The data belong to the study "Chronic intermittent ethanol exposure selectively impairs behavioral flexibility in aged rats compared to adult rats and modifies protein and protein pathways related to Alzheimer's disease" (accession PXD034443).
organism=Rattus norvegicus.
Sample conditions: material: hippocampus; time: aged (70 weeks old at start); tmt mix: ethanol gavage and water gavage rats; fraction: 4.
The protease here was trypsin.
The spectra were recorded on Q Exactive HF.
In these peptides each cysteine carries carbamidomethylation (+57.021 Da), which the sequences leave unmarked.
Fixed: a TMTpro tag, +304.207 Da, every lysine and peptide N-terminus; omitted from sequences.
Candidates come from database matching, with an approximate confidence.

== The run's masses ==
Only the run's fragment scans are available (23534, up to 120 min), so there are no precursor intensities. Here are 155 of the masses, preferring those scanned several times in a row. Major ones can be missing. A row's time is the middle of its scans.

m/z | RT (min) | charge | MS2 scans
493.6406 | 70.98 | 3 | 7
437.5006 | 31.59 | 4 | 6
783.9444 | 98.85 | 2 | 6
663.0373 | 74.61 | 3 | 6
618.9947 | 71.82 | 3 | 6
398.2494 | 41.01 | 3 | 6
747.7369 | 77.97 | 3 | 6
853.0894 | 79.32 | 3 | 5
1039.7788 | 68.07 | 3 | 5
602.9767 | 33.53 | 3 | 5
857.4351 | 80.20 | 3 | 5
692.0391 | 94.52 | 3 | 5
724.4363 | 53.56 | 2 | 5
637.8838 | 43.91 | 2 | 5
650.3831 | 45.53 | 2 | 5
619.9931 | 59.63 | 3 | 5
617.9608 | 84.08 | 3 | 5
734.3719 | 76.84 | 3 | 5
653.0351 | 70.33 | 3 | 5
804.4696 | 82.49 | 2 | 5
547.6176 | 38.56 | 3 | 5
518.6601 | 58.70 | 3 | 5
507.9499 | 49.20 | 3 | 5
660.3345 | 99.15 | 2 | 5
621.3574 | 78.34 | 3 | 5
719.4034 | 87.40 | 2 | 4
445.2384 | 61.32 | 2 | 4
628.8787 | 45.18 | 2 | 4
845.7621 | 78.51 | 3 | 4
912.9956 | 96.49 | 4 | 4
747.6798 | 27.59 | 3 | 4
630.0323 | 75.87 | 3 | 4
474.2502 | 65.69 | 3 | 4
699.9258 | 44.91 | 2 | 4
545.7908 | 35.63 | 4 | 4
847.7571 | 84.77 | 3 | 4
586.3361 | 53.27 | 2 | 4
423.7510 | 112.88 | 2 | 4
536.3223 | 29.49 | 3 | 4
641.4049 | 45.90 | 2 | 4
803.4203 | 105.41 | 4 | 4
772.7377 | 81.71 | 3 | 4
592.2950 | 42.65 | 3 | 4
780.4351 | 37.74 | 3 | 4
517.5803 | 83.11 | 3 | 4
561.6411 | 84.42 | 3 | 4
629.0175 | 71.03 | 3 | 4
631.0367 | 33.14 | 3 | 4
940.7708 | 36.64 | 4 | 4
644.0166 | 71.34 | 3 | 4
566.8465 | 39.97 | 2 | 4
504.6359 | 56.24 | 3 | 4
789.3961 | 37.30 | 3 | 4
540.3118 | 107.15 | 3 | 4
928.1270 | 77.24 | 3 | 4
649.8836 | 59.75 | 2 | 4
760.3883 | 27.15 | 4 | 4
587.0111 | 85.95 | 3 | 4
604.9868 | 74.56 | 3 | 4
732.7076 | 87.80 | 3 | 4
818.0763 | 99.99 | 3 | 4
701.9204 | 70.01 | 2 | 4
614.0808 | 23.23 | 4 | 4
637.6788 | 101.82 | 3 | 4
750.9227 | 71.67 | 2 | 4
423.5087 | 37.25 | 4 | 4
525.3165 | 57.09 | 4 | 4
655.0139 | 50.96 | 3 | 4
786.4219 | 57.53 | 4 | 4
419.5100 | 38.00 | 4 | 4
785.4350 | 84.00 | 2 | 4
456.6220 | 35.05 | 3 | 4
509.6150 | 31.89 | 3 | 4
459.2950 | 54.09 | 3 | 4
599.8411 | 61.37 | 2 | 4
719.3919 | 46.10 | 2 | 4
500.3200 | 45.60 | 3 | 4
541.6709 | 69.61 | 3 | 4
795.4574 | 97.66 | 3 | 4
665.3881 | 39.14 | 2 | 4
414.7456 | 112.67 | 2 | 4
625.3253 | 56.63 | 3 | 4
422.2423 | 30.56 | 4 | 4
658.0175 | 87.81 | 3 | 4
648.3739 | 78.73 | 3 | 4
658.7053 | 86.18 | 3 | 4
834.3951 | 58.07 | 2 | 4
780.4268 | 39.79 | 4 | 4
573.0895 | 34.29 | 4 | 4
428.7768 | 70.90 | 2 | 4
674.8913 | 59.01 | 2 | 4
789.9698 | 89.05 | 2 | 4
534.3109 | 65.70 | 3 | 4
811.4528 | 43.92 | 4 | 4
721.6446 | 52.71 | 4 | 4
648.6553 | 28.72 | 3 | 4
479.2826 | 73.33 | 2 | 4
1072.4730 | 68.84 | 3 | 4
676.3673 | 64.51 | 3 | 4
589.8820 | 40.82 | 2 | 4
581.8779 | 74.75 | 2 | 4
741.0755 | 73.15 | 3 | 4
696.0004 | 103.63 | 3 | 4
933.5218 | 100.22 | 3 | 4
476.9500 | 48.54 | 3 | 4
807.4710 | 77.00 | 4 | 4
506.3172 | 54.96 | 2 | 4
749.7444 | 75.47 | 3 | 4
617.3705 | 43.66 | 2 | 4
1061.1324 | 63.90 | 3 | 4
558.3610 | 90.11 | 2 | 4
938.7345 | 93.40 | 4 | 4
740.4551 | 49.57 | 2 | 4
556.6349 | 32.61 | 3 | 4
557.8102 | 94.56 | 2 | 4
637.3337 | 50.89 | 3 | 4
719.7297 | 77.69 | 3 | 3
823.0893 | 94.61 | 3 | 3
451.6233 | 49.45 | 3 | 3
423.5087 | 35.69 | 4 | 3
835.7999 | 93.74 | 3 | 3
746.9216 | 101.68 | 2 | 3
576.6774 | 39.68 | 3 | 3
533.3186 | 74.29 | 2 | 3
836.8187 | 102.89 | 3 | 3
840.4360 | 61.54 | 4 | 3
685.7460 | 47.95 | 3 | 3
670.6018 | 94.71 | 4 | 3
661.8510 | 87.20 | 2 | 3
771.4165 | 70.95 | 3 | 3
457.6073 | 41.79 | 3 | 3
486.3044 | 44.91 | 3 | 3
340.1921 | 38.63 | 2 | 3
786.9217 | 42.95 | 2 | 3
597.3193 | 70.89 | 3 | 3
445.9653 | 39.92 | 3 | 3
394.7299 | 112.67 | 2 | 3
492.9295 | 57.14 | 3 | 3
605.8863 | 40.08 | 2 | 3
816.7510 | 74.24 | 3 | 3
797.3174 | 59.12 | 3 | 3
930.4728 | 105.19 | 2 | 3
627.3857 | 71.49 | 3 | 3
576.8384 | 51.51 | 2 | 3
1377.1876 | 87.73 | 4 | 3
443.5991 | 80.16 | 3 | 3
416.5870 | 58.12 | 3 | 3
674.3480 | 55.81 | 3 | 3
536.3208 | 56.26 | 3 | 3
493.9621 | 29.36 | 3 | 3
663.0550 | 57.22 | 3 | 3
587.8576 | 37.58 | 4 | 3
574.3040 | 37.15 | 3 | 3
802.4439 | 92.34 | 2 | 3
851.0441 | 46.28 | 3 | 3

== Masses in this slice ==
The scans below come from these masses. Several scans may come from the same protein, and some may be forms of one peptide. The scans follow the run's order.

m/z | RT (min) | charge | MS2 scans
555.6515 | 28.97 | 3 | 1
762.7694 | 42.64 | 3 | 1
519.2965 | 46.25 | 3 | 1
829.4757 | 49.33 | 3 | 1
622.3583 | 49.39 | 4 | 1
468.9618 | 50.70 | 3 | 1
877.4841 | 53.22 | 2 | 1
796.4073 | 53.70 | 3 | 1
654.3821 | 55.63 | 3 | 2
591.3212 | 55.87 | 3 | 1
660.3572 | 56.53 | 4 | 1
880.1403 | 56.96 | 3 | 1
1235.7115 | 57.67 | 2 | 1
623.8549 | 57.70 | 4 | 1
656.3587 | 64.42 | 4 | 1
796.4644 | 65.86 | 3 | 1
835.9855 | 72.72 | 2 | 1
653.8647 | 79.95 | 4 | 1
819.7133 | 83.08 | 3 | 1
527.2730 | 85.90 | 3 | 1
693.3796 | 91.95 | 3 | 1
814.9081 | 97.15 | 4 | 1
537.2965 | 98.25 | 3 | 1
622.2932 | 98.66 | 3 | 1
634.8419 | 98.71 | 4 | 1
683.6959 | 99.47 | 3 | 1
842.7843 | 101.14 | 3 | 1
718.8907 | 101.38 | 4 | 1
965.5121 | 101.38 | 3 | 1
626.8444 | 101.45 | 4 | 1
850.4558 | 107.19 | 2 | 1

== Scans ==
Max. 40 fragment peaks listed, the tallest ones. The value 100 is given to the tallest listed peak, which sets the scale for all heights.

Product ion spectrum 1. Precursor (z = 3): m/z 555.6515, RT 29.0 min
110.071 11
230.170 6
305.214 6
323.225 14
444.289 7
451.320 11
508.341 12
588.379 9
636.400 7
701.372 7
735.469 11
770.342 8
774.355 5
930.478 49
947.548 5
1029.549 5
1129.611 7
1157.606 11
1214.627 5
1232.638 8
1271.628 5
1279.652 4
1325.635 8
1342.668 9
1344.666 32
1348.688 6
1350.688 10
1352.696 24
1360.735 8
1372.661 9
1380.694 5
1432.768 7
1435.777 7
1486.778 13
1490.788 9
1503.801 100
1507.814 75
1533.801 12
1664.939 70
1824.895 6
Proposed sequence: RPCPDVQGK [99%]
Protein: Propionate--CoA ligase (Acss2, A0A8I6GJ11)
Annotated peaks: {"cleaved tag": 305.214, "y1+": 451.320, "y2+": 508.341, "y3+": 636.400, "b3-NH3+": 701.372, "y4+": 735.469, "b5+": 930.478, "y6+": 947.548, "b6+": 1029.549, "a7+": 1129.611, "b7+": 1157.606, "b8+": 1214.627, "precursor+": 1664.939}

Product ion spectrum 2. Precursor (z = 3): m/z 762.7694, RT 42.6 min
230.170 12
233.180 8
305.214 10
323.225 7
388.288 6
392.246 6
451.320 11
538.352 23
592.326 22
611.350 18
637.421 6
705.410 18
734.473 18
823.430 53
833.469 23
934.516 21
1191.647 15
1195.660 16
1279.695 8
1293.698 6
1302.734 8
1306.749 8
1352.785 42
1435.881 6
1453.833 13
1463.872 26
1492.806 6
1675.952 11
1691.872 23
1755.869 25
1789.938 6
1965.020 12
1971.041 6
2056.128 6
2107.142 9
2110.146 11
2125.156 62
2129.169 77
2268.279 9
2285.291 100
Proposed sequence: SAEIQTPKPDCK [99%]
Protein: RAB6-interacting golgin (Gorab, B1H222)
Annotated peaks: {"cleaved tag": 305.214, "b1+": 392.246, "y1+": 451.320, "b3+": 592.326, "y2+": 611.350, "b4+": 705.410, "y4+": 823.430, "b5+": 833.469, "b6+": 934.516, "y6+": 1352.785, "a8+": 1435.881, "y7+": 1453.833, "b8+": 1463.872, "b10+": 1675.952}

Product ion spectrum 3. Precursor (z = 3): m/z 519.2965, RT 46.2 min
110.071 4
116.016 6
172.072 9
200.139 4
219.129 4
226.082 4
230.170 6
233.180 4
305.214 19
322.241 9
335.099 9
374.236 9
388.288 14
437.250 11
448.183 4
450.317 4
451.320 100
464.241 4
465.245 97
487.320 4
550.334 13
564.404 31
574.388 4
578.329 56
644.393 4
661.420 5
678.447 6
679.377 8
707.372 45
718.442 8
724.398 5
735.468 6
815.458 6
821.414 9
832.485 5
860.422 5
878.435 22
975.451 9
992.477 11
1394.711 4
Proposed sequence: CLENGNLK [99%]
Protein: Dehydrogenase/reductase 7 (Dhrs7, D4A0T8)
Annotated peaks: {"internal NG": 172.072, "cleaved tag": 305.214, "a1+": 437.250, "y1+": 451.320, "b1+": 465.245, "a2+": 550.334, "y2+": 564.404, "b2+": 578.329, "y3-NH3+": 661.420, "y3+": 678.447, "a3+": 679.377, "b3+": 707.372, "y4-NH3+": 718.442, "y4+": 735.468, "b4+": 821.414, "y5-NH3+": 832.485, "b5-H2O+": 860.422, "b5+": 878.435, "b6-NH3+": 975.451, "b6+": 992.477}

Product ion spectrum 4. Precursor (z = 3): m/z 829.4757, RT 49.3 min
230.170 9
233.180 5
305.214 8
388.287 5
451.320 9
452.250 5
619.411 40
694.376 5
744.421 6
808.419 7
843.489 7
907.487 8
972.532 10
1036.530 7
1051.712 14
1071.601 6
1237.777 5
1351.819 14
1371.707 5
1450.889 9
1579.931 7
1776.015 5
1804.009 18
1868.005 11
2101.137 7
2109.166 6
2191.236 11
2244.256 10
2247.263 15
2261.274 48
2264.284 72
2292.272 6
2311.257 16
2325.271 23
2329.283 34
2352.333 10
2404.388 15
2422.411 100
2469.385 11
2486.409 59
Proposed sequence: M[+15.9949]LENVEVNGEKPAK [99%]
Protein: Peptidyl-prolyl cis-trans isomerase D (Ppid, Q6DGG0)
Annotated peaks: {"cleaved tag": 305.214, "y1+": 451.320, "b1+": 452.250, "y3+": 619.411, "b3+": 694.376, "b4-CH4SO+": 744.421, "b4+": 808.419, "b5-CH4SO+": 843.489, "b5+": 907.487, "b6-CH4SO+": 972.532, "b6+": 1036.530, "y4+": 1051.712, "b7-CH4SO+": 1071.601, "y6+": 1237.777, "y7+": 1351.819, "b10-CH4SO+": 1371.707, "y8+": 1450.889, "y9+": 1579.931, "y11-NH3+": 1776.015, "b11-CH4SO+": 1804.009, "b11+": 1868.005, "precursor+": 2486.409}

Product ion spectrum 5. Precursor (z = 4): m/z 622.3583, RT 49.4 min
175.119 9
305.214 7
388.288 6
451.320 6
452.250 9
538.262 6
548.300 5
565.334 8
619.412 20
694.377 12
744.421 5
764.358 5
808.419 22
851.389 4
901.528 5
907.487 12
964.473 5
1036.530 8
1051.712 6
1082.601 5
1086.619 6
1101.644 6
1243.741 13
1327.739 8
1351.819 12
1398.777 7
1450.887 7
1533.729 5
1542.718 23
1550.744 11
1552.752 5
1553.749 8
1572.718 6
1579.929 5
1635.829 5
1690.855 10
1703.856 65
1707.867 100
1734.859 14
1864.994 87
The same neutral mass as scan 4, at another charge and at about the same time. The peaks in common include scan 4's b5+, b6+, y1+, y3+, y4+, y7+, y8+ and y9+.
Proposed sequence: M[+15.9949]LENVEVNGEKPAK [99%]
Protein: Peptidyl-prolyl cis-trans isomerase D (Ppid, Q6DGG0)
Annotated peaks: {"cleaved tag": 305.214, "y1+": 451.320, "b1+": 452.250, "b2+": 565.334, "y3+": 619.412, "b3+": 694.377, "b4-CH4SO+": 744.421, "b4+": 808.419, "b5+": 907.487, "b6+": 1036.530, "y4+": 1051.712, "y7+": 1351.819, "y8+": 1450.887, "y9+": 1579.929}

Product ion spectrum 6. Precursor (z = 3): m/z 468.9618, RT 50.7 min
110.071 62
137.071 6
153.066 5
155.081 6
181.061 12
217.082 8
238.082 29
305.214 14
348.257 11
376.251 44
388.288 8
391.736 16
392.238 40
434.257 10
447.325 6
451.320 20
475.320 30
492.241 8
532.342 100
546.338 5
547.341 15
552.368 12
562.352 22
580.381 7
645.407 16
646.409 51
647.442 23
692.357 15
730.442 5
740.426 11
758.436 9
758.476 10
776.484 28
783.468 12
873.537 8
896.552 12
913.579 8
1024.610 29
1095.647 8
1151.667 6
Proposed sequence: ELPNVPK [35%]
Protein: A-kinase anchoring protein 9 (Akap9, A0A0G2K548), if the peptide is right
Annotated peaks: {"cleaved tag": 305.214, "b1+": 434.257, "y1+": 451.320, "b2+": 547.341, "y3+": 647.442, "a4+": 730.442, "b4-H2O+": 740.426, "b4+": 758.436}

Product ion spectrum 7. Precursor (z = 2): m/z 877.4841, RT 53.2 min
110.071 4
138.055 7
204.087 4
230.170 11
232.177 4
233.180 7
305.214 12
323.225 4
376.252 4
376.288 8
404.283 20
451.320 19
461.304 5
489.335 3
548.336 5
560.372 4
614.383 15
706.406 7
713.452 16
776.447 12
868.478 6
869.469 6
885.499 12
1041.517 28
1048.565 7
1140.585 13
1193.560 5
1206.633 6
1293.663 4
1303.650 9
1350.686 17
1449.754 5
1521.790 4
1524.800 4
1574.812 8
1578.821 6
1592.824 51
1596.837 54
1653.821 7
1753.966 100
Proposed sequence: VGSGTYGDVYK [99%]
Protein: Mitogen-activated protein kinase kinase kinase kinase (Map4k5, A0A8I6AJ75)
Annotated peaks: {"cleaved tag": 305.214, "a1+": 376.288, "b1+": 404.283, "y1+": 451.320, "b2+": 461.304, "b3+": 548.336, "y2+": 614.383, "b5+": 706.406, "y3+": 713.452, "precursor-H2O++": 868.478, "b6+": 869.469, "y5+": 885.499, "b8+": 1041.517, "y6+": 1048.565, "b9+": 1140.585, "y8+": 1206.633, "y9+": 1293.663, "b10+": 1303.650, "y10+": 1350.686, "precursor+": 1753.966}

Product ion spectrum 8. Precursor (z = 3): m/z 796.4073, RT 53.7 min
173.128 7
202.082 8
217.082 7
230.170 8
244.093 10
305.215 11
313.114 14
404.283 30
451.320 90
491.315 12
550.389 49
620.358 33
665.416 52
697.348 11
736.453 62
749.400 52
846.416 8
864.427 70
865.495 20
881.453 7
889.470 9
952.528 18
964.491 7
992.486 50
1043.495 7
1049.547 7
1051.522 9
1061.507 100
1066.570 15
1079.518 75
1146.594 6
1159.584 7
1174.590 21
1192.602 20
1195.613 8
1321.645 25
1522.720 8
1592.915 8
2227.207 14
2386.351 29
Proposed sequence: VSEEDQSLENSEADVK [99%]
Protein: ATP-binding cassette sub-family A member 2 (Abca2, Q9ESR9)
Annotated peaks: {"internal NS": 202.082, "internal SE": 217.082, "internal DQ": 244.093, "cleaved tag": 305.215, "b1+": 404.283, "y1+": 451.320, "b2+": 491.315, "y2+": 550.389, "b3+": 620.358, "y3+": 665.416, "y4+": 736.453, "b4+": 749.400, "b5-H2O+": 846.416, "b5+": 864.427, "y5+": 865.495, "y6+": 952.528, "a6+": 964.491, "b6+": 992.486, "y7-NH3+": 1049.547, "a7+": 1051.522, "b7-H2O+": 1061.507, "y7+": 1066.570, "b7+": 1079.518, "b8-H2O+": 1174.590, "b8+": 1192.602, "y8+": 1195.613, "b9+": 1321.645, "b11+": 1522.720}

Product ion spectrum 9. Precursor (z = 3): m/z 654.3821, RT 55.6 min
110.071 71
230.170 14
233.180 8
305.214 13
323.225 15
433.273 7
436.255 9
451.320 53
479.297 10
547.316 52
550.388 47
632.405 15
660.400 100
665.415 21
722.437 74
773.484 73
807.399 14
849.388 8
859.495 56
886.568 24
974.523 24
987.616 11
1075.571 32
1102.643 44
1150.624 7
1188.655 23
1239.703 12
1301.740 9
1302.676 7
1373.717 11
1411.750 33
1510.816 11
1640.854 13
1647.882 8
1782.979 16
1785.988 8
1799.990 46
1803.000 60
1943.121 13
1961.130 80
Proposed sequence: GANILLTDHGDVK [99%]
Protein: Mitogen-activated protein kinase kinase kinase kinase (Map4k5, A0A8I6AJ75)
Annotated peaks: {"imm H": 110.071, "cleaved tag": 305.214, "b2+": 433.273, "y1+": 451.320, "b3+": 547.316, "y2+": 550.388, "a4+": 632.405, "b4+": 660.400, "y3+": 665.415, "y4+": 722.437, "b5+": 773.484, "y5+": 859.495, "b6+": 886.568, "y6+": 974.523, "b7+": 987.616, "y7+": 1075.571, "b8+": 1102.643, "y8+": 1188.655, "b9+": 1239.703, "y9+": 1301.740, "b11+": 1411.750, "b12+": 1510.816, "precursor+": 1961.130}

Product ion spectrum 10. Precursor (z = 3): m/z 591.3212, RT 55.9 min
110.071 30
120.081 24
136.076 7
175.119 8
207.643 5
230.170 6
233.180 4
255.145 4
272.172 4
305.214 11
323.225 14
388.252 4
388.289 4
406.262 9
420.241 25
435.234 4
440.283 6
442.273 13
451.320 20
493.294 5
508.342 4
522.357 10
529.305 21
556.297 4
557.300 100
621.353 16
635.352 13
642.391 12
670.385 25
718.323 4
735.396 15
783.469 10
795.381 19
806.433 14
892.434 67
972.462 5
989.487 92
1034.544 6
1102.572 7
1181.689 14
Proposed sequence: DHILPPCSIYPR [99%]
Protein: Diacylglycerol kinase alpha (Dgka, P51556)
Annotated peaks: {"imm H": 110.071, "imm Y": 136.076, "y1+": 175.119, "y2-NH3+": 255.145, "y2+": 272.172, "cleaved tag": 305.214, "b1+": 420.241, "y3+": 435.234, "a2+": 529.305, "b2+": 557.300, "y5+": 635.352, "a3+": 642.391, "b3+": 670.385, "internal PPCSIY": 718.323, "b4+": 783.469, "y6+": 795.381, "y7+": 892.434, "y8-NH3+": 972.462, "y8+": 989.487, "y9+": 1102.572}

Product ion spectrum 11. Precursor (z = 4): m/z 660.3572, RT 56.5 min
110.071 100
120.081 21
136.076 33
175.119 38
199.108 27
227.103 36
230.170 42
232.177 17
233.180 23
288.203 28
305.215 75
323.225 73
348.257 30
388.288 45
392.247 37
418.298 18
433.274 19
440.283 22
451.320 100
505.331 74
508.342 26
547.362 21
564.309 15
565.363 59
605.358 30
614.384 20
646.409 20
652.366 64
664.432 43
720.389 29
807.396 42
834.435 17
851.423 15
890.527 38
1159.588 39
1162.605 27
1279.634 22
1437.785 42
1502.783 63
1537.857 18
Proposed sequence: SIM[+15.9949]MDGKDVM[+15.9949]PEVNK [90%]; or SIM[+15.9949]M[+15.9949]DGKDVMPEVNK [10%]
Protein: Glucose-6-phosphate isomerase (Gpi, Q6P6V0)
Annotated peaks (best match): {"cleaved tag": 305.215, "b1+": 392.247, "y1+": 451.320, "b2+": 505.331, "y2+": 565.363, "internal DGK": 605.358, "b3+": 652.366, "y3+": 664.432, "internal DGKD": 720.389, "b5-CH4SO+": 834.435, "y5+": 890.527, "b8+": 1502.783, "b9-CH4SO+": 1537.857}

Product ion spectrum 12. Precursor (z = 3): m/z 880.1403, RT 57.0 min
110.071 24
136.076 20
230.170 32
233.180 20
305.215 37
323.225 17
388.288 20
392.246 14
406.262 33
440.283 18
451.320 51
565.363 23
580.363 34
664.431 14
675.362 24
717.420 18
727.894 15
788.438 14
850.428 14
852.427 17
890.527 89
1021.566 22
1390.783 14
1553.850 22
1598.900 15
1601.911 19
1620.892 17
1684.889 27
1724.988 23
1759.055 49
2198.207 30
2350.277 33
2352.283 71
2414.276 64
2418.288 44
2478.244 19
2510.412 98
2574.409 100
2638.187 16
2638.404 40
The same neutral mass as scan 11, in a different charge state and at about the same time. A modification may sit on another residue here, which would move the fragments between the two sites. Recurring here: that scan's b1+, y1+, y2+, y3+ and y5+.
Proposed sequence: SIM[+15.9949]M[+15.9949]DGKDVMPEVNK [95%]
Protein: Glucose-6-phosphate isomerase (Gpi, Q6P6V0)
Annotated peaks: {"cleaved tag": 305.215, "b1+": 392.246, "y1+": 451.320, "y2+": 565.363, "y3+": 664.431, "b5-CH4SO+": 850.428, "y5+": 890.527, "y6+": 1021.566, "b9-CH4SO+": 1553.850, "b10-CH4SO+": 1684.889, "y10+": 1724.988, "precursor+": 2638.404}

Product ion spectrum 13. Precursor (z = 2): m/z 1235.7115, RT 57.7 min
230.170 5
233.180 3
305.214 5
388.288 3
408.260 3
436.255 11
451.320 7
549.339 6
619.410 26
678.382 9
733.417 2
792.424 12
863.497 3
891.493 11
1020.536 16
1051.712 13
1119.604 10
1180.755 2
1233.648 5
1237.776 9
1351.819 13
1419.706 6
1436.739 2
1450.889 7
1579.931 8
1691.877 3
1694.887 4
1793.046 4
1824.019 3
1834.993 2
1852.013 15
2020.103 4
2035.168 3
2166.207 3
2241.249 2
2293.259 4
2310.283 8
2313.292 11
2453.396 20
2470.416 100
Relative to scan 5, the neutral mass is about 16.00 Da lighter. The peaks in common include scan 5's y1+, y3+, y4+, y7+, y8+ and y9+. Shifted by that mass: that scan's b1+ to 436.255, b2+ to 549.339, b3+ to 678.382, b4+ to 792.424, b5+ to 891.493.
Proposed sequence: MLENVEVNGEKPAK [99%]
Protein: Peptidyl-prolyl cis-trans isomerase D (Ppid, Q6DGG0)
Annotated peaks: {"cleaved tag": 305.214, "a1+": 408.260, "b1+": 436.255, "y1+": 451.320, "b2+": 549.339, "y3+": 619.410, "b3+": 678.382, "internal NGEK": 733.417, "b4+": 792.424, "a5+": 863.497, "b5+": 891.493, "b6+": 1020.536, "y4+": 1051.712, "b7+": 1119.604, "y5+": 1180.755, "b8+": 1233.648, "y6+": 1237.776, "y7+": 1351.819, "b10+": 1419.706, "y8+": 1450.889, "y9+": 1579.931, "y11+": 1793.046, "a11+": 1824.019, "b11-NH3+": 1834.993, "b11+": 1852.013, "b13+": 2020.103, "y13+": 2035.168, "precursor+": 2470.416}

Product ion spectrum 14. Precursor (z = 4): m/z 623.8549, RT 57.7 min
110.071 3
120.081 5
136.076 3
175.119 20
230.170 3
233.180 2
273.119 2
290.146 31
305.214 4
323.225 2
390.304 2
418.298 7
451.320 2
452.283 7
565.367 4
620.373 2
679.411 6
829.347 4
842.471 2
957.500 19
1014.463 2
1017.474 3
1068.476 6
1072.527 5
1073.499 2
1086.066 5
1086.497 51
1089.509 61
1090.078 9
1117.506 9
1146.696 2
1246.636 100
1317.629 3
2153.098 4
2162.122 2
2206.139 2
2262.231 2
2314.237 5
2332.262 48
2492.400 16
Proposed sequence: unknown

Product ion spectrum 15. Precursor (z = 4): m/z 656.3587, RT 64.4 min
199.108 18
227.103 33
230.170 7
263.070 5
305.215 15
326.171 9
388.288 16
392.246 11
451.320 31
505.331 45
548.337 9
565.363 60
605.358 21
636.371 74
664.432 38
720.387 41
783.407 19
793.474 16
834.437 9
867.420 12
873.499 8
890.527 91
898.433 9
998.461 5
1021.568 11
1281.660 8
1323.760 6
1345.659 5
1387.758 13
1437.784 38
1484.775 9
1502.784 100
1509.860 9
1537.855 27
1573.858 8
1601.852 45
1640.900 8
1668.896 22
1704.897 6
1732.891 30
Compared with scan 12, the neutral mass is about 15.99 Da lighter. Recurring here: that scan's b1+, y1+, y2+, y3+, y5+ and y6+.
Proposed sequence: SIMM[+15.9949]DGKDVMPEVNK [98%]
Protein: Glucose-6-phosphate isomerase (Gpi, Q6P6V0)
Annotated peaks: {"internal PE-CO": 199.108, "internal PE": 227.103, "internal M[+15.9949]D": 263.070, "cleaved tag": 305.215, "internal PEV": 326.171, "b1+": 392.246, "y1+": 451.320, "b2+": 505.331, "y2-NH3+": 548.337, "y2+": 565.363, "internal DGK": 605.358, "b3+": 636.371, "y3+": 664.432, "internal DGKD": 720.387, "b4+": 783.407, "y4+": 793.474, "b5-CH4SO+": 834.437, "y5-NH3+": 873.499, "y5+": 890.527, "b5+": 898.433, "y6+": 1021.568, "b7-CH4SO+": 1323.760, "b7+": 1387.758, "b8-H2O+": 1484.775, "b8+": 1502.784, "b9-CH4SO+": 1537.855, "a9+": 1573.858, "b9+": 1601.852, "b10-CH4SO+": 1668.896, "a10+": 1704.897, "b10+": 1732.891}

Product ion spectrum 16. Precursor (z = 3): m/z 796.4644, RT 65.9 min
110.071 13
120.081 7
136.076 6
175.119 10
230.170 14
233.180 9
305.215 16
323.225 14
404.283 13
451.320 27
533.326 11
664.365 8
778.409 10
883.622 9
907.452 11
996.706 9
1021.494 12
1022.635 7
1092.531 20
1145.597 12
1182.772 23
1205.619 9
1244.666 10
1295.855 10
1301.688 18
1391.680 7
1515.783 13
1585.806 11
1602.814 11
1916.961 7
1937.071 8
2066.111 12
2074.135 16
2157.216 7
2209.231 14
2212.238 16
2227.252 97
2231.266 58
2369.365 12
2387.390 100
Proposed sequence: VEMNENALGELKK [99%]
Protein: Ectopic P-granules 5 autophagy tethering factor (Epg5, A0A0G2JZ84)
Annotated peaks: {"cleaved tag": 305.215, "b1+": 404.283, "y1+": 451.320, "b2+": 533.326, "b3+": 664.365, "b4+": 778.409, "y2+": 883.622, "b5+": 907.452, "y3+": 996.706, "b6+": 1021.494, "b7+": 1092.531, "y5+": 1182.772, "b8+": 1205.619, "y6+": 1295.855, "b10+": 1391.680, "b12+": 1937.071, "precursor+": 2387.390}

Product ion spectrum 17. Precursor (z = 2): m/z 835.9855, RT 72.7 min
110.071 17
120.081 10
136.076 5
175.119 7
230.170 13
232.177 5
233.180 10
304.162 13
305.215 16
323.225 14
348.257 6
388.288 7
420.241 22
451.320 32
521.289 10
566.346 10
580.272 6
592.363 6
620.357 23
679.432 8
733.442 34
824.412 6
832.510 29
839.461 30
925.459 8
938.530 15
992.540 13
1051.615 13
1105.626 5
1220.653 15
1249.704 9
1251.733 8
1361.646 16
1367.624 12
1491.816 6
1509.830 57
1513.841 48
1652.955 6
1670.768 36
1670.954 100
Proposed sequence: DTVLVCLDK [99%]
Protein: Mitogen-activated protein kinase kinase kinase kinase (Map4k5, A0A8I6AJ75)
Annotated peaks: {"cleaved tag": 305.215, "b1+": 420.241, "y1+": 451.320, "b2+": 521.289, "y2+": 566.346, "a3+": 592.363, "b3+": 620.357, "y3+": 679.432, "b4+": 733.442, "b5+": 832.510, "y4+": 839.461, "y5+": 938.530, "b6+": 992.540, "y6+": 1051.615, "b7+": 1105.626, "b8+": 1220.653, "y8+": 1251.733, "precursor+": 1670.954}

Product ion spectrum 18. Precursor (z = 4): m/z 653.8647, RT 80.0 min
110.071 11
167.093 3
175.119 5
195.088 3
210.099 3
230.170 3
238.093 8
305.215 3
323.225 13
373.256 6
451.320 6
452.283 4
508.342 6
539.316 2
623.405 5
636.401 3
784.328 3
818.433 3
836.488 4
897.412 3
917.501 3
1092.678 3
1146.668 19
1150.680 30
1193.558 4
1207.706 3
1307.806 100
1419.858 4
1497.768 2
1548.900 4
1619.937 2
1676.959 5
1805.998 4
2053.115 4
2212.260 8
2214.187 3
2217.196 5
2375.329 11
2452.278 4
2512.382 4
Proposed sequence: EQANAVSEAVVSSVNTVATK [60%]
Protein: Gamma-synuclein (Sncg, Q63544), if the peptide is right
Annotated peaks: {"cleaved tag": 305.215, "y1+": 451.320, "y3+": 623.405, "b5+": 818.433, "b6+": 917.501}

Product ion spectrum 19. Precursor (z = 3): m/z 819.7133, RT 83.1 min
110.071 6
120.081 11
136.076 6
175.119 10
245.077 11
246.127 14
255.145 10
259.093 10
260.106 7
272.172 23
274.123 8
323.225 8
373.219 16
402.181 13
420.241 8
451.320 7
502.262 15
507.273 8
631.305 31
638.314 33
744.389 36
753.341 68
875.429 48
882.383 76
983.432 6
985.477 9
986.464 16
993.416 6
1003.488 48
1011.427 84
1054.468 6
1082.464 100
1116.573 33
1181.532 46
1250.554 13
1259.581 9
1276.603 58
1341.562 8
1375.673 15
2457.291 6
Proposed sequence: DSMDEEAVCLQMLEETPR [99%]
Protein: Sodium/myo-inositol cotransporter (Slc5a3, A0A8I6GM79)
Annotated peaks: {"y1+": 175.119, "internal DE": 245.077, "internal CL-CO": 246.127, "y2-NH3+": 255.145, "internal EE": 259.093, "internal VC": 260.106, "y2+": 272.172, "internal CL": 274.123, "y3+": 373.219, "internal CLQ": 402.181, "b1+": 420.241, "y4+": 502.262, "b2+": 507.273, "y5+": 631.305, "b3+": 638.314, "y6+": 744.389, "b4+": 753.341, "y7+": 875.429, "b5+": 882.383, "a6+": 983.432, "y8-H2O+": 985.477, "y8-NH3+": 986.464, "b6-H2O+": 993.416, "y8+": 1003.488, "b6+": 1011.427, "a7+": 1054.468, "b7+": 1082.464, "y9+": 1116.573, "b8+": 1181.532, "y10-NH3+": 1259.581, "y10+": 1276.603, "b9+": 1341.562, "y11+": 1375.673}

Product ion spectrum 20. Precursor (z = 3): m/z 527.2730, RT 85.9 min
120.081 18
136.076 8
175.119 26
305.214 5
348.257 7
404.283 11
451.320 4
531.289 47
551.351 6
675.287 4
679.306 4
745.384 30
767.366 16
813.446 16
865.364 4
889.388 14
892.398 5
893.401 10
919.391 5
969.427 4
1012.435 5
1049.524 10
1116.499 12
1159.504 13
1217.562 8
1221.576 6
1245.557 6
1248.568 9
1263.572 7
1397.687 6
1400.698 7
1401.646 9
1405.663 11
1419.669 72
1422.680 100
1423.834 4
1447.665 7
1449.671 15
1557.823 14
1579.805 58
Proposed sequence: VFFDVDIGGER with a sodium ion in place of a proton (+21.982 Da) (unlocalised) [90%]
Protein: Peptidyl-prolyl cis-trans isomerase D (Ppid, Q6DGG0)
Annotated peaks: {"imm F": 120.081, "y1+": 175.119, "cleaved tag": 305.214, "b1+": 404.283, "y5+": 531.289, "b2+": 551.351, "y7+": 745.384, "y8-NH3+": 865.364, "y9-NH3+": 1012.435, "b6+": 1049.524, "y10-NH3+": 1159.504, "precursor+": 1579.805}

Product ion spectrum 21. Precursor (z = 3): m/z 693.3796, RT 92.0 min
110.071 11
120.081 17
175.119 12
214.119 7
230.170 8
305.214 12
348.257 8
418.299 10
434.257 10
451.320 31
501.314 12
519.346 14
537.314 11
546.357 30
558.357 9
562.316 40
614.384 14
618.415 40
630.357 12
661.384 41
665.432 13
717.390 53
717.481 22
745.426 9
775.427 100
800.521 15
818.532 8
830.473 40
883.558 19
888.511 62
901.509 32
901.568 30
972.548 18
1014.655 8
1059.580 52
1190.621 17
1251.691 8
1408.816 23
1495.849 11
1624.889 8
Proposed sequence: EQVNLMSAAISELNVR [99%]
Protein: A-kinase anchoring protein 9 (Akap9, A0A0G2K548)
Annotated peaks: {"y1+": 175.119, "internal VN": 214.119, "cleaved tag": 305.214, "b1+": 434.257, "y4+": 501.314, "b2+": 562.316, "y5+": 630.357, "b3+": 661.384, "y6+": 717.390, "b4+": 775.427, "y7+": 830.473, "b5+": 888.511, "y8+": 901.509, "y9+": 972.548, "y10+": 1059.580, "y11+": 1190.621}

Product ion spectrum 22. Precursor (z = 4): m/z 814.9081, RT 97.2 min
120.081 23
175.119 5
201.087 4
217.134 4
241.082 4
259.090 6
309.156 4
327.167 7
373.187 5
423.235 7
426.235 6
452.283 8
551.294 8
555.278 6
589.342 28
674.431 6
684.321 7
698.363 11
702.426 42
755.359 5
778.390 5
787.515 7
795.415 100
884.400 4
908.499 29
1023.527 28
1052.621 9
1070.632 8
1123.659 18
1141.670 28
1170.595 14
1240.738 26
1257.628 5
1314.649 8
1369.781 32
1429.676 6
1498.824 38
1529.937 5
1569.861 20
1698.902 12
Proposed sequence: FHLLPGTAVEEAEEDGSFDLPFQFTR [99%]
Protein: Cdc42 effector protein 2 (Cdc42ep2, Q5PQP4)
Annotated peaks: {"imm F": 120.081, "y1+": 175.119, "internal EA": 201.087, "internal EE-H2O": 241.082, "internal EE": 259.090, "internal PGTA": 327.167, "internal PFQ": 373.187, "y3+": 423.235, "internal PGTAV": 426.235, "b1+": 452.283, "y4+": 551.294, "internal PGTAVE": 555.278, "b2+": 589.342, "a3+": 674.431, "y5+": 698.363, "b3+": 702.426, "y6-NH3+": 778.390, "y6+": 795.415, "y7+": 908.499, "y8+": 1023.527, "b7-H2O+": 1052.621, "b7+": 1070.632, "b8-H2O+": 1123.659, "b8+": 1141.670, "y9+": 1170.595, "b9+": 1240.738, "y10+": 1257.628, "y11+": 1314.649, "b10+": 1369.781, "y12+": 1429.676, "b11+": 1498.824, "b12+": 1569.861, "b13+": 1698.902}

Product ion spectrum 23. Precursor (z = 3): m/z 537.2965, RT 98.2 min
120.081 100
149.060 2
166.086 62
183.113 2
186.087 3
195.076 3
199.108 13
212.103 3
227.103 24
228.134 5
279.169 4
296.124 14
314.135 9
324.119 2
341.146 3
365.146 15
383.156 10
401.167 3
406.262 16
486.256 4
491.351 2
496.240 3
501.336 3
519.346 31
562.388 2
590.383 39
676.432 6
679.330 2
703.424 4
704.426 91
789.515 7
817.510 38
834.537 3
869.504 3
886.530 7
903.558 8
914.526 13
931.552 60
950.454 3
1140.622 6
Proposed sequence: TLANLNPESSLF [99%]
Protein: Glucose-6-phosphate isomerase (Gpi, Q6P6V0)
Annotated peaks: {"imm F": 120.081, "y1+": 166.086, "internal AN": 186.087, "internal PE-CO": 199.108, "internal NP": 212.103, "internal PE": 227.103, "internal NL": 228.134, "y2+": 279.169, "internal PES-H2O": 296.124, "internal PES": 314.135, "internal NPE": 341.146, "internal PESS": 401.167, "b1+": 406.262, "a2+": 491.351, "b2-H2O+": 501.336, "b2+": 519.346, "a3+": 562.388, "b3+": 590.383, "a4+": 676.432, "y6+": 679.330, "b4+": 704.426, "a5+": 789.515, "b5+": 817.510, "a6+": 903.558, "b6-NH3+": 914.526, "b6+": 931.552, "b8-NH3+": 1140.622}

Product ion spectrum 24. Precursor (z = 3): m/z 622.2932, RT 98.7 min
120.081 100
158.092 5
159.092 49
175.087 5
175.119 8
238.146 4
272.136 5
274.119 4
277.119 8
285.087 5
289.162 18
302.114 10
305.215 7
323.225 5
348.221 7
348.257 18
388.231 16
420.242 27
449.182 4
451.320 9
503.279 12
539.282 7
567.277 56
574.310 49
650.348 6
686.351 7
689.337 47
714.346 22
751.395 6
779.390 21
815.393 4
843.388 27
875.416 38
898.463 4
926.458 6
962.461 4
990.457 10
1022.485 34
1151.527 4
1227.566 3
Proposed sequence: N[+0.9840]M[+15.9949]FEFWDWVGGR [99%]
Protein: Glucose-6-phosphate isomerase (Gpi, Q6P6V0)
Annotated peaks: {"imm F": 120.081, "y1-NH3+": 158.092, "imm W": 159.092, "y1+": 175.119, "y3-NH3+": 272.136, "internal WD-CO": 274.119, "internal FE": 277.119, "y3+": 289.162, "internal WD": 302.114, "cleaved tag": 305.215, "y4+": 388.231, "b1+": 420.242, "internal FWD": 449.182, "b2-CH4SO+": 503.279, "a2+": 539.282, "b2+": 567.277, "y5+": 574.310, "b3-CH4SO+": 650.348, "a3+": 686.351, "y6+": 689.337, "b3+": 714.346, "b4-CH4SO+": 779.390, "a4+": 815.393, "b4+": 843.388, "y7+": 875.416, "b5-CH4SO+": 926.458, "a5+": 962.461, "b5+": 990.457, "y8+": 1022.485, "y9+": 1151.527, "b7-CH4SO+": 1227.566}

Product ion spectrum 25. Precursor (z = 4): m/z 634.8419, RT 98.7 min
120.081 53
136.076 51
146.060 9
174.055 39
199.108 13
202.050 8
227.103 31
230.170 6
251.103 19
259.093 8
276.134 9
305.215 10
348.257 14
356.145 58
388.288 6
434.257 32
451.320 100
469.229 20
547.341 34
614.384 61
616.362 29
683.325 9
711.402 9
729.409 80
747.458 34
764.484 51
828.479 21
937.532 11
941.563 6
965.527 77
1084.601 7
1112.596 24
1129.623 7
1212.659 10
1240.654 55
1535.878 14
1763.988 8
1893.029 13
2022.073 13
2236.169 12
Proposed sequence: EISLW[+31.9898]FQPEELVDYK [90%]
Protein: Nucleoside diphosphate kinase A (Nme1, Q05982)
Annotated peaks: {"imm F": 120.081, "imm Y": 136.076, "internal PE-CO": 199.108, "internal PE": 227.103, "internal EE": 259.093, "internal FQ": 276.134, "cleaved tag": 305.215, "internal PEE": 356.145, "b1+": 434.257, "y1+": 451.320, "internal PEEL": 469.229, "b2+": 547.341, "y2+": 614.384, "b3-H2O+": 616.362, "internal PEELVD": 683.325, "y3-H2O+": 711.402, "y3+": 729.409, "b4+": 747.458, "y4+": 828.479, "a5+": 937.532, "y5+": 941.563, "b5+": 965.527, "a6+": 1084.601, "b6+": 1112.596, "a7+": 1212.659, "b7+": 1240.654}

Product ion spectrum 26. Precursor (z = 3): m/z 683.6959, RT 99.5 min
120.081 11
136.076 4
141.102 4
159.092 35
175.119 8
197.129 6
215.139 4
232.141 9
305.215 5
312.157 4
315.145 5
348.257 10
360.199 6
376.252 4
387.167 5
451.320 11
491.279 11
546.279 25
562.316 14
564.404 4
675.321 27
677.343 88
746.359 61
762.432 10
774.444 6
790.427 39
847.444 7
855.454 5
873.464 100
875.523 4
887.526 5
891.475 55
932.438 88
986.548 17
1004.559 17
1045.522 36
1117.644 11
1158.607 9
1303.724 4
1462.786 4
Proposed sequence: ADADLTLLWAEWQGR [99%]
Protein: Dehydrogenase/reductase 7 (Dhrs7, D4A0T8)
Annotated peaks: {"imm W": 159.092, "y1+": 175.119, "internal LT-H2O": 197.129, "internal LT": 215.139, "y2+": 232.141, "cleaved tag": 305.215, "internal WQ": 315.145, "a1+": 348.257, "y3+": 360.199, "b1+": 376.252, "internal WAE": 387.167, "b2+": 491.279, "y4+": 546.279, "b3+": 562.316, "y5+": 675.321, "b4+": 677.343, "y6+": 746.359, "a5+": 762.432, "b5+": 790.427, "b6-H2O+": 873.464, "b6+": 891.475, "y7+": 932.438, "b7-H2O+": 986.548, "b7+": 1004.559, "y8+": 1045.522, "b8+": 1117.644, "y9+": 1158.607, "b9+": 1303.724}

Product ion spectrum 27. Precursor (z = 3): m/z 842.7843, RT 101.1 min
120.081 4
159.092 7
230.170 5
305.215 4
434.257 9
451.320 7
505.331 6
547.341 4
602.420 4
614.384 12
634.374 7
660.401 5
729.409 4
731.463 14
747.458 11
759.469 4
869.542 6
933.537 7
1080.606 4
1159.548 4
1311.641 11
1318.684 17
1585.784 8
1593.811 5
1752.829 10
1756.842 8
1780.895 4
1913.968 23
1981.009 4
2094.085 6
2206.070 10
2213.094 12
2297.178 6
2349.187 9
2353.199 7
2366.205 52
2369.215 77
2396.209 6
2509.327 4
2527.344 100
Compared with scan 25, the neutral mass is about 10.01 Da lighter. Recurring here: scan 25's b1+, b2+, b4+, y1+, y2+ and y3+.
Proposed sequence: EISLWFQPEELVDYK with a sodium ion in place of a proton (+21.982 Da) (unlocalised) [90%]
Protein: Nucleoside diphosphate kinase A (Nme1, Q05982)
Annotated peaks: {"imm F": 120.081, "imm W": 159.092, "cleaved tag": 305.215, "b1+": 434.257, "y1+": 451.320, "b2+": 547.341, "y2+": 614.384, "b3+": 634.374, "y3+": 729.409, "b4+": 747.458, "b5+": 933.537, "b6+": 1080.606, "y8+": 1318.684, "b10+": 1585.784, "y10+": 1593.811, "b12-NH3+": 1780.895}

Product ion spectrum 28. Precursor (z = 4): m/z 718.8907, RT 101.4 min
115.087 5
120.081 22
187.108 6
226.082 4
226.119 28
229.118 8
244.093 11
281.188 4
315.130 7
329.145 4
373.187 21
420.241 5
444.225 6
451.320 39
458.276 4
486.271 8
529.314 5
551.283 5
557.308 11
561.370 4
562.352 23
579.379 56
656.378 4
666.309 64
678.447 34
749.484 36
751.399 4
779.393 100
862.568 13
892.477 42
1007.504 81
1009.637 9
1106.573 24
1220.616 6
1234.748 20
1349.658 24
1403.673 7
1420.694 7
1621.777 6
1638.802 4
Proposed sequence: DMDLIDVNEAFAPQFLAVQK [99%]
Protein: 3-ketoacyl-CoA thiolase, mitochondrial (Acaa2, P13437)
Annotated peaks: {"imm F": 120.081, "internal NE-H2O": 226.082, "internal PQ": 226.119, "internal DL": 229.118, "internal NE": 244.093, "internal NEA": 315.130, "internal DVN": 329.145, "internal PQF": 373.187, "b1+": 420.241, "internal FAPQ": 444.225, "y1+": 451.320, "internal PQFL": 486.271, "b2+": 551.283, "internal PQFLA": 557.308, "y2-H2O+": 561.370, "y2-NH3+": 562.352, "y2+": 579.379, "internal PQFLAV": 656.378, "b3+": 666.309, "y3+": 678.447, "y4+": 749.484, "a4+": 751.399, "b4+": 779.393, "y5+": 862.568, "b5+": 892.477, "b6+": 1007.504, "y6+": 1009.637, "b7+": 1106.573, "b8+": 1220.616, "y8+": 1234.748, "b9+": 1349.658, "b10-NH3+": 1403.673, "b10+": 1420.694, "b12-NH3+": 1621.777, "b12+": 1638.802}

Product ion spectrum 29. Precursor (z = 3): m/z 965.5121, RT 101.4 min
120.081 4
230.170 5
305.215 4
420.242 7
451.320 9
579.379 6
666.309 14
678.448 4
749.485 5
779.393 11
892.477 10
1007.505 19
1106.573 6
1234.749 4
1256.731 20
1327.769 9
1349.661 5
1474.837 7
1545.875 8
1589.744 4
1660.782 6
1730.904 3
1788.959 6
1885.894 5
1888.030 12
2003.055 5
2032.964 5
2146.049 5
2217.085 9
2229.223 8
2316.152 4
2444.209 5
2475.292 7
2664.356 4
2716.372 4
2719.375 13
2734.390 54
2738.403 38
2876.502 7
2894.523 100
Proposed sequence: no reliable match

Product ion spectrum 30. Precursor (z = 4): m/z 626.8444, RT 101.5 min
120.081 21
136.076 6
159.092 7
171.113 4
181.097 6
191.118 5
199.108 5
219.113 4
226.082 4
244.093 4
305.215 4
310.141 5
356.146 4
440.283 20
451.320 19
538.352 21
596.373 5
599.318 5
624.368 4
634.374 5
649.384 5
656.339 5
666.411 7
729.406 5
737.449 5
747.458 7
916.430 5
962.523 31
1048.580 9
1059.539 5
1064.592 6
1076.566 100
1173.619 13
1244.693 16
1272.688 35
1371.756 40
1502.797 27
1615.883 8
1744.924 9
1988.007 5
Against scan 27, this peptide measures about 21.98 Da lighter. The peaks in common include that scan's b3+, b4+, y1+ and y3+.
Proposed sequence: EISLWFQPEELVDYK [90%]
Protein: Nucleoside diphosphate kinase A (Nme1, Q05982)
Annotated peaks: {"imm F": 120.081, "imm Y": 136.076, "imm W": 159.092, "cleaved tag": 305.215, "y1+": 451.320, "y2-H2O+": 596.373, "b3+": 634.374, "y3+": 729.406, "b4+": 747.458}

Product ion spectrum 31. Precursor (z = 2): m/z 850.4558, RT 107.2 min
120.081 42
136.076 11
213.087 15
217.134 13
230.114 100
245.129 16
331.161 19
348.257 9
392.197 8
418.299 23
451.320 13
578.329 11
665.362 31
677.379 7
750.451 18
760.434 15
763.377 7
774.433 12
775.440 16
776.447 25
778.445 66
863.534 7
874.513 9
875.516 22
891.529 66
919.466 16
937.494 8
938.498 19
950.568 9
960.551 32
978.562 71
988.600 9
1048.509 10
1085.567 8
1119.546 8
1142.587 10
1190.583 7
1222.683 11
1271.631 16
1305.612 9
Proposed sequence: LCSLLSPFFTPN [99%]
Protein: Ectopic P-granules 5 autophagy tethering factor (Epg5, A0A0G2JZ84)
Annotated peaks: {"imm F": 120.081, "y2-NH3+": 213.087, "internal PF-CO": 217.134, "y2+": 230.114, "internal PF": 245.129, "y3+": 331.161, "internal PFF": 392.197, "b1+": 418.299, "b2+": 578.329, "b3+": 665.362, "a4+": 750.451, "b4-H2O+": 760.434, "b4+": 778.445, "a5+": 863.534, "b5+": 891.529, "a6+": 950.568, "b6-H2O+": 960.551, "b6+": 978.562, "b8+": 1222.683}

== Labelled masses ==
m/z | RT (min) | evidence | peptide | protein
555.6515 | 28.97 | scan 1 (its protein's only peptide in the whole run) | RPCPDVQGK | Acss2 (rests on one peptide)
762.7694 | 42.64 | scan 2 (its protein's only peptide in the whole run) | SAEIQTPKPDCK | Gorab (rests on one peptide)
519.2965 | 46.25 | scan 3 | CLENGNLK | Dhrs7
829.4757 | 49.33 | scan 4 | M[+15.9949]LENVEVNGEKPAK | Ppid
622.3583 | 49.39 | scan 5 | M[+15.9949]LENVEVNGEKPAK | Ppid
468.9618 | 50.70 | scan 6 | ELPNVPK (only a guess) | Akap9, if the peptide is right
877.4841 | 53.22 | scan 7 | VGSGTYGDVYK | Map4k5
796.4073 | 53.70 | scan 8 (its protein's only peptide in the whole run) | VSEEDQSLENSEADVK | Abca2 (rests on one peptide)
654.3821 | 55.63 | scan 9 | GANILLTDHGDVK | Map4k5
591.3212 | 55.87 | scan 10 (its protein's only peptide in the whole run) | DHILPPCSIYPR | Dgka (rests on one peptide)
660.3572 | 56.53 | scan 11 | SIM[+15.9949]MDGKDVM[+15.9949]PEVNK (site uncertain) | Gpi
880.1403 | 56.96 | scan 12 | SIM[+15.9949]M[+15.9949]DGKDVMPEVNK | Gpi
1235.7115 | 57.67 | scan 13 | MLENVEVNGEKPAK | Ppid
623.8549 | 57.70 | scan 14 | unassigned | -
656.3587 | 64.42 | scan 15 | SIMM[+15.9949]DGKDVMPEVNK | Gpi
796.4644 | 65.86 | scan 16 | VEMNENALGELKK | Epg5
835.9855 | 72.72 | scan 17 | DTVLVCLDK | Map4k5
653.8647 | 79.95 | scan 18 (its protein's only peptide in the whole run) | EQANAVSEAVVSSVNTVATK (uncertain) | Sncg, if the peptide is right (rests on one peptide)
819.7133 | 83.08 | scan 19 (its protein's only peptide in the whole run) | DSMDEEAVCLQMLEETPR | Slc5a3 (rests on one peptide)
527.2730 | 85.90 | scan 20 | VFFDVDIGGER and a sodium ion in place of a proton (+21.982 Da), position not fixed by the fragments | Ppid
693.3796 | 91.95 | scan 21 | EQVNLMSAAISELNVR | Akap9
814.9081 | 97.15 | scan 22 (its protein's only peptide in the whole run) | FHLLPGTAVEEAEEDGSFDLPFQFTR | Cdc42ep2 (rests on one peptide)
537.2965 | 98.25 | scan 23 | TLANLNPESSLF | Gpi
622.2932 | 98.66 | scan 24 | N[+0.9840]M[+15.9949]FEFWDWVGGR | Gpi
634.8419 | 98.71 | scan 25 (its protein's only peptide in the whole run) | EISLW[+31.9898]FQPEELVDYK | Nme1 (rests on one peptide)
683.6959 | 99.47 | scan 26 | ADADLTLLWAEWQGR | Dhrs7
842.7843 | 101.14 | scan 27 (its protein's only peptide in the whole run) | EISLWFQPEELVDYK, carrying a sodium ion in place of a proton (+21.982 Da) at an undetermined site | Nme1 (rests on one peptide)
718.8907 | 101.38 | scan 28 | DMDLIDVNEAFAPQFLAVQK | Acaa2
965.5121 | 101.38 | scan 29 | unassigned | -
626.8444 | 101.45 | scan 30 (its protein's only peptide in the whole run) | EISLWFQPEELVDYK | Nme1 (rests on one peptide)
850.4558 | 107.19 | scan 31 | LCSLLSPFFTPN | Epg5

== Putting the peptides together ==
- Scans 3 and 26: 2 peptides of Dehydrogenase/reductase 7 (Dhrs7, D4A0T8). These scans cover residues 28-42 and 94-101 of its 338 residues.
- Scans 4, 5, 13 and 20: 2 peptides of Peptidyl-prolyl cis-trans isomerase D (Ppid, Q6DGG0). These scans cover residues 18-28 and 161-174 of its 370 residues.
- Scans 7, 9 and 17: 3 peptides of Mitogen-activated protein kinase kinase kinase kinase (Map4k5, A0A8I6AJ75). These scans cover residues 26-36, 143-155 and 744-752 of its 853 residues.
- Scans 11, 12, 15, 23 and 24: 3 peptides of Glucose-6-phosphate isomerase (Gpi, Q6P6V0). These scans cover residues 110-124, 195-206 and 262-273 of its 558 residues.
- Scans 16 and 31: 2 peptides of Ectopic P-granules 5 autophagy tethering factor (Epg5, A0A0G2JZ84). These scans cover residues 352-364 and 1722-1733 of its 2575 residues.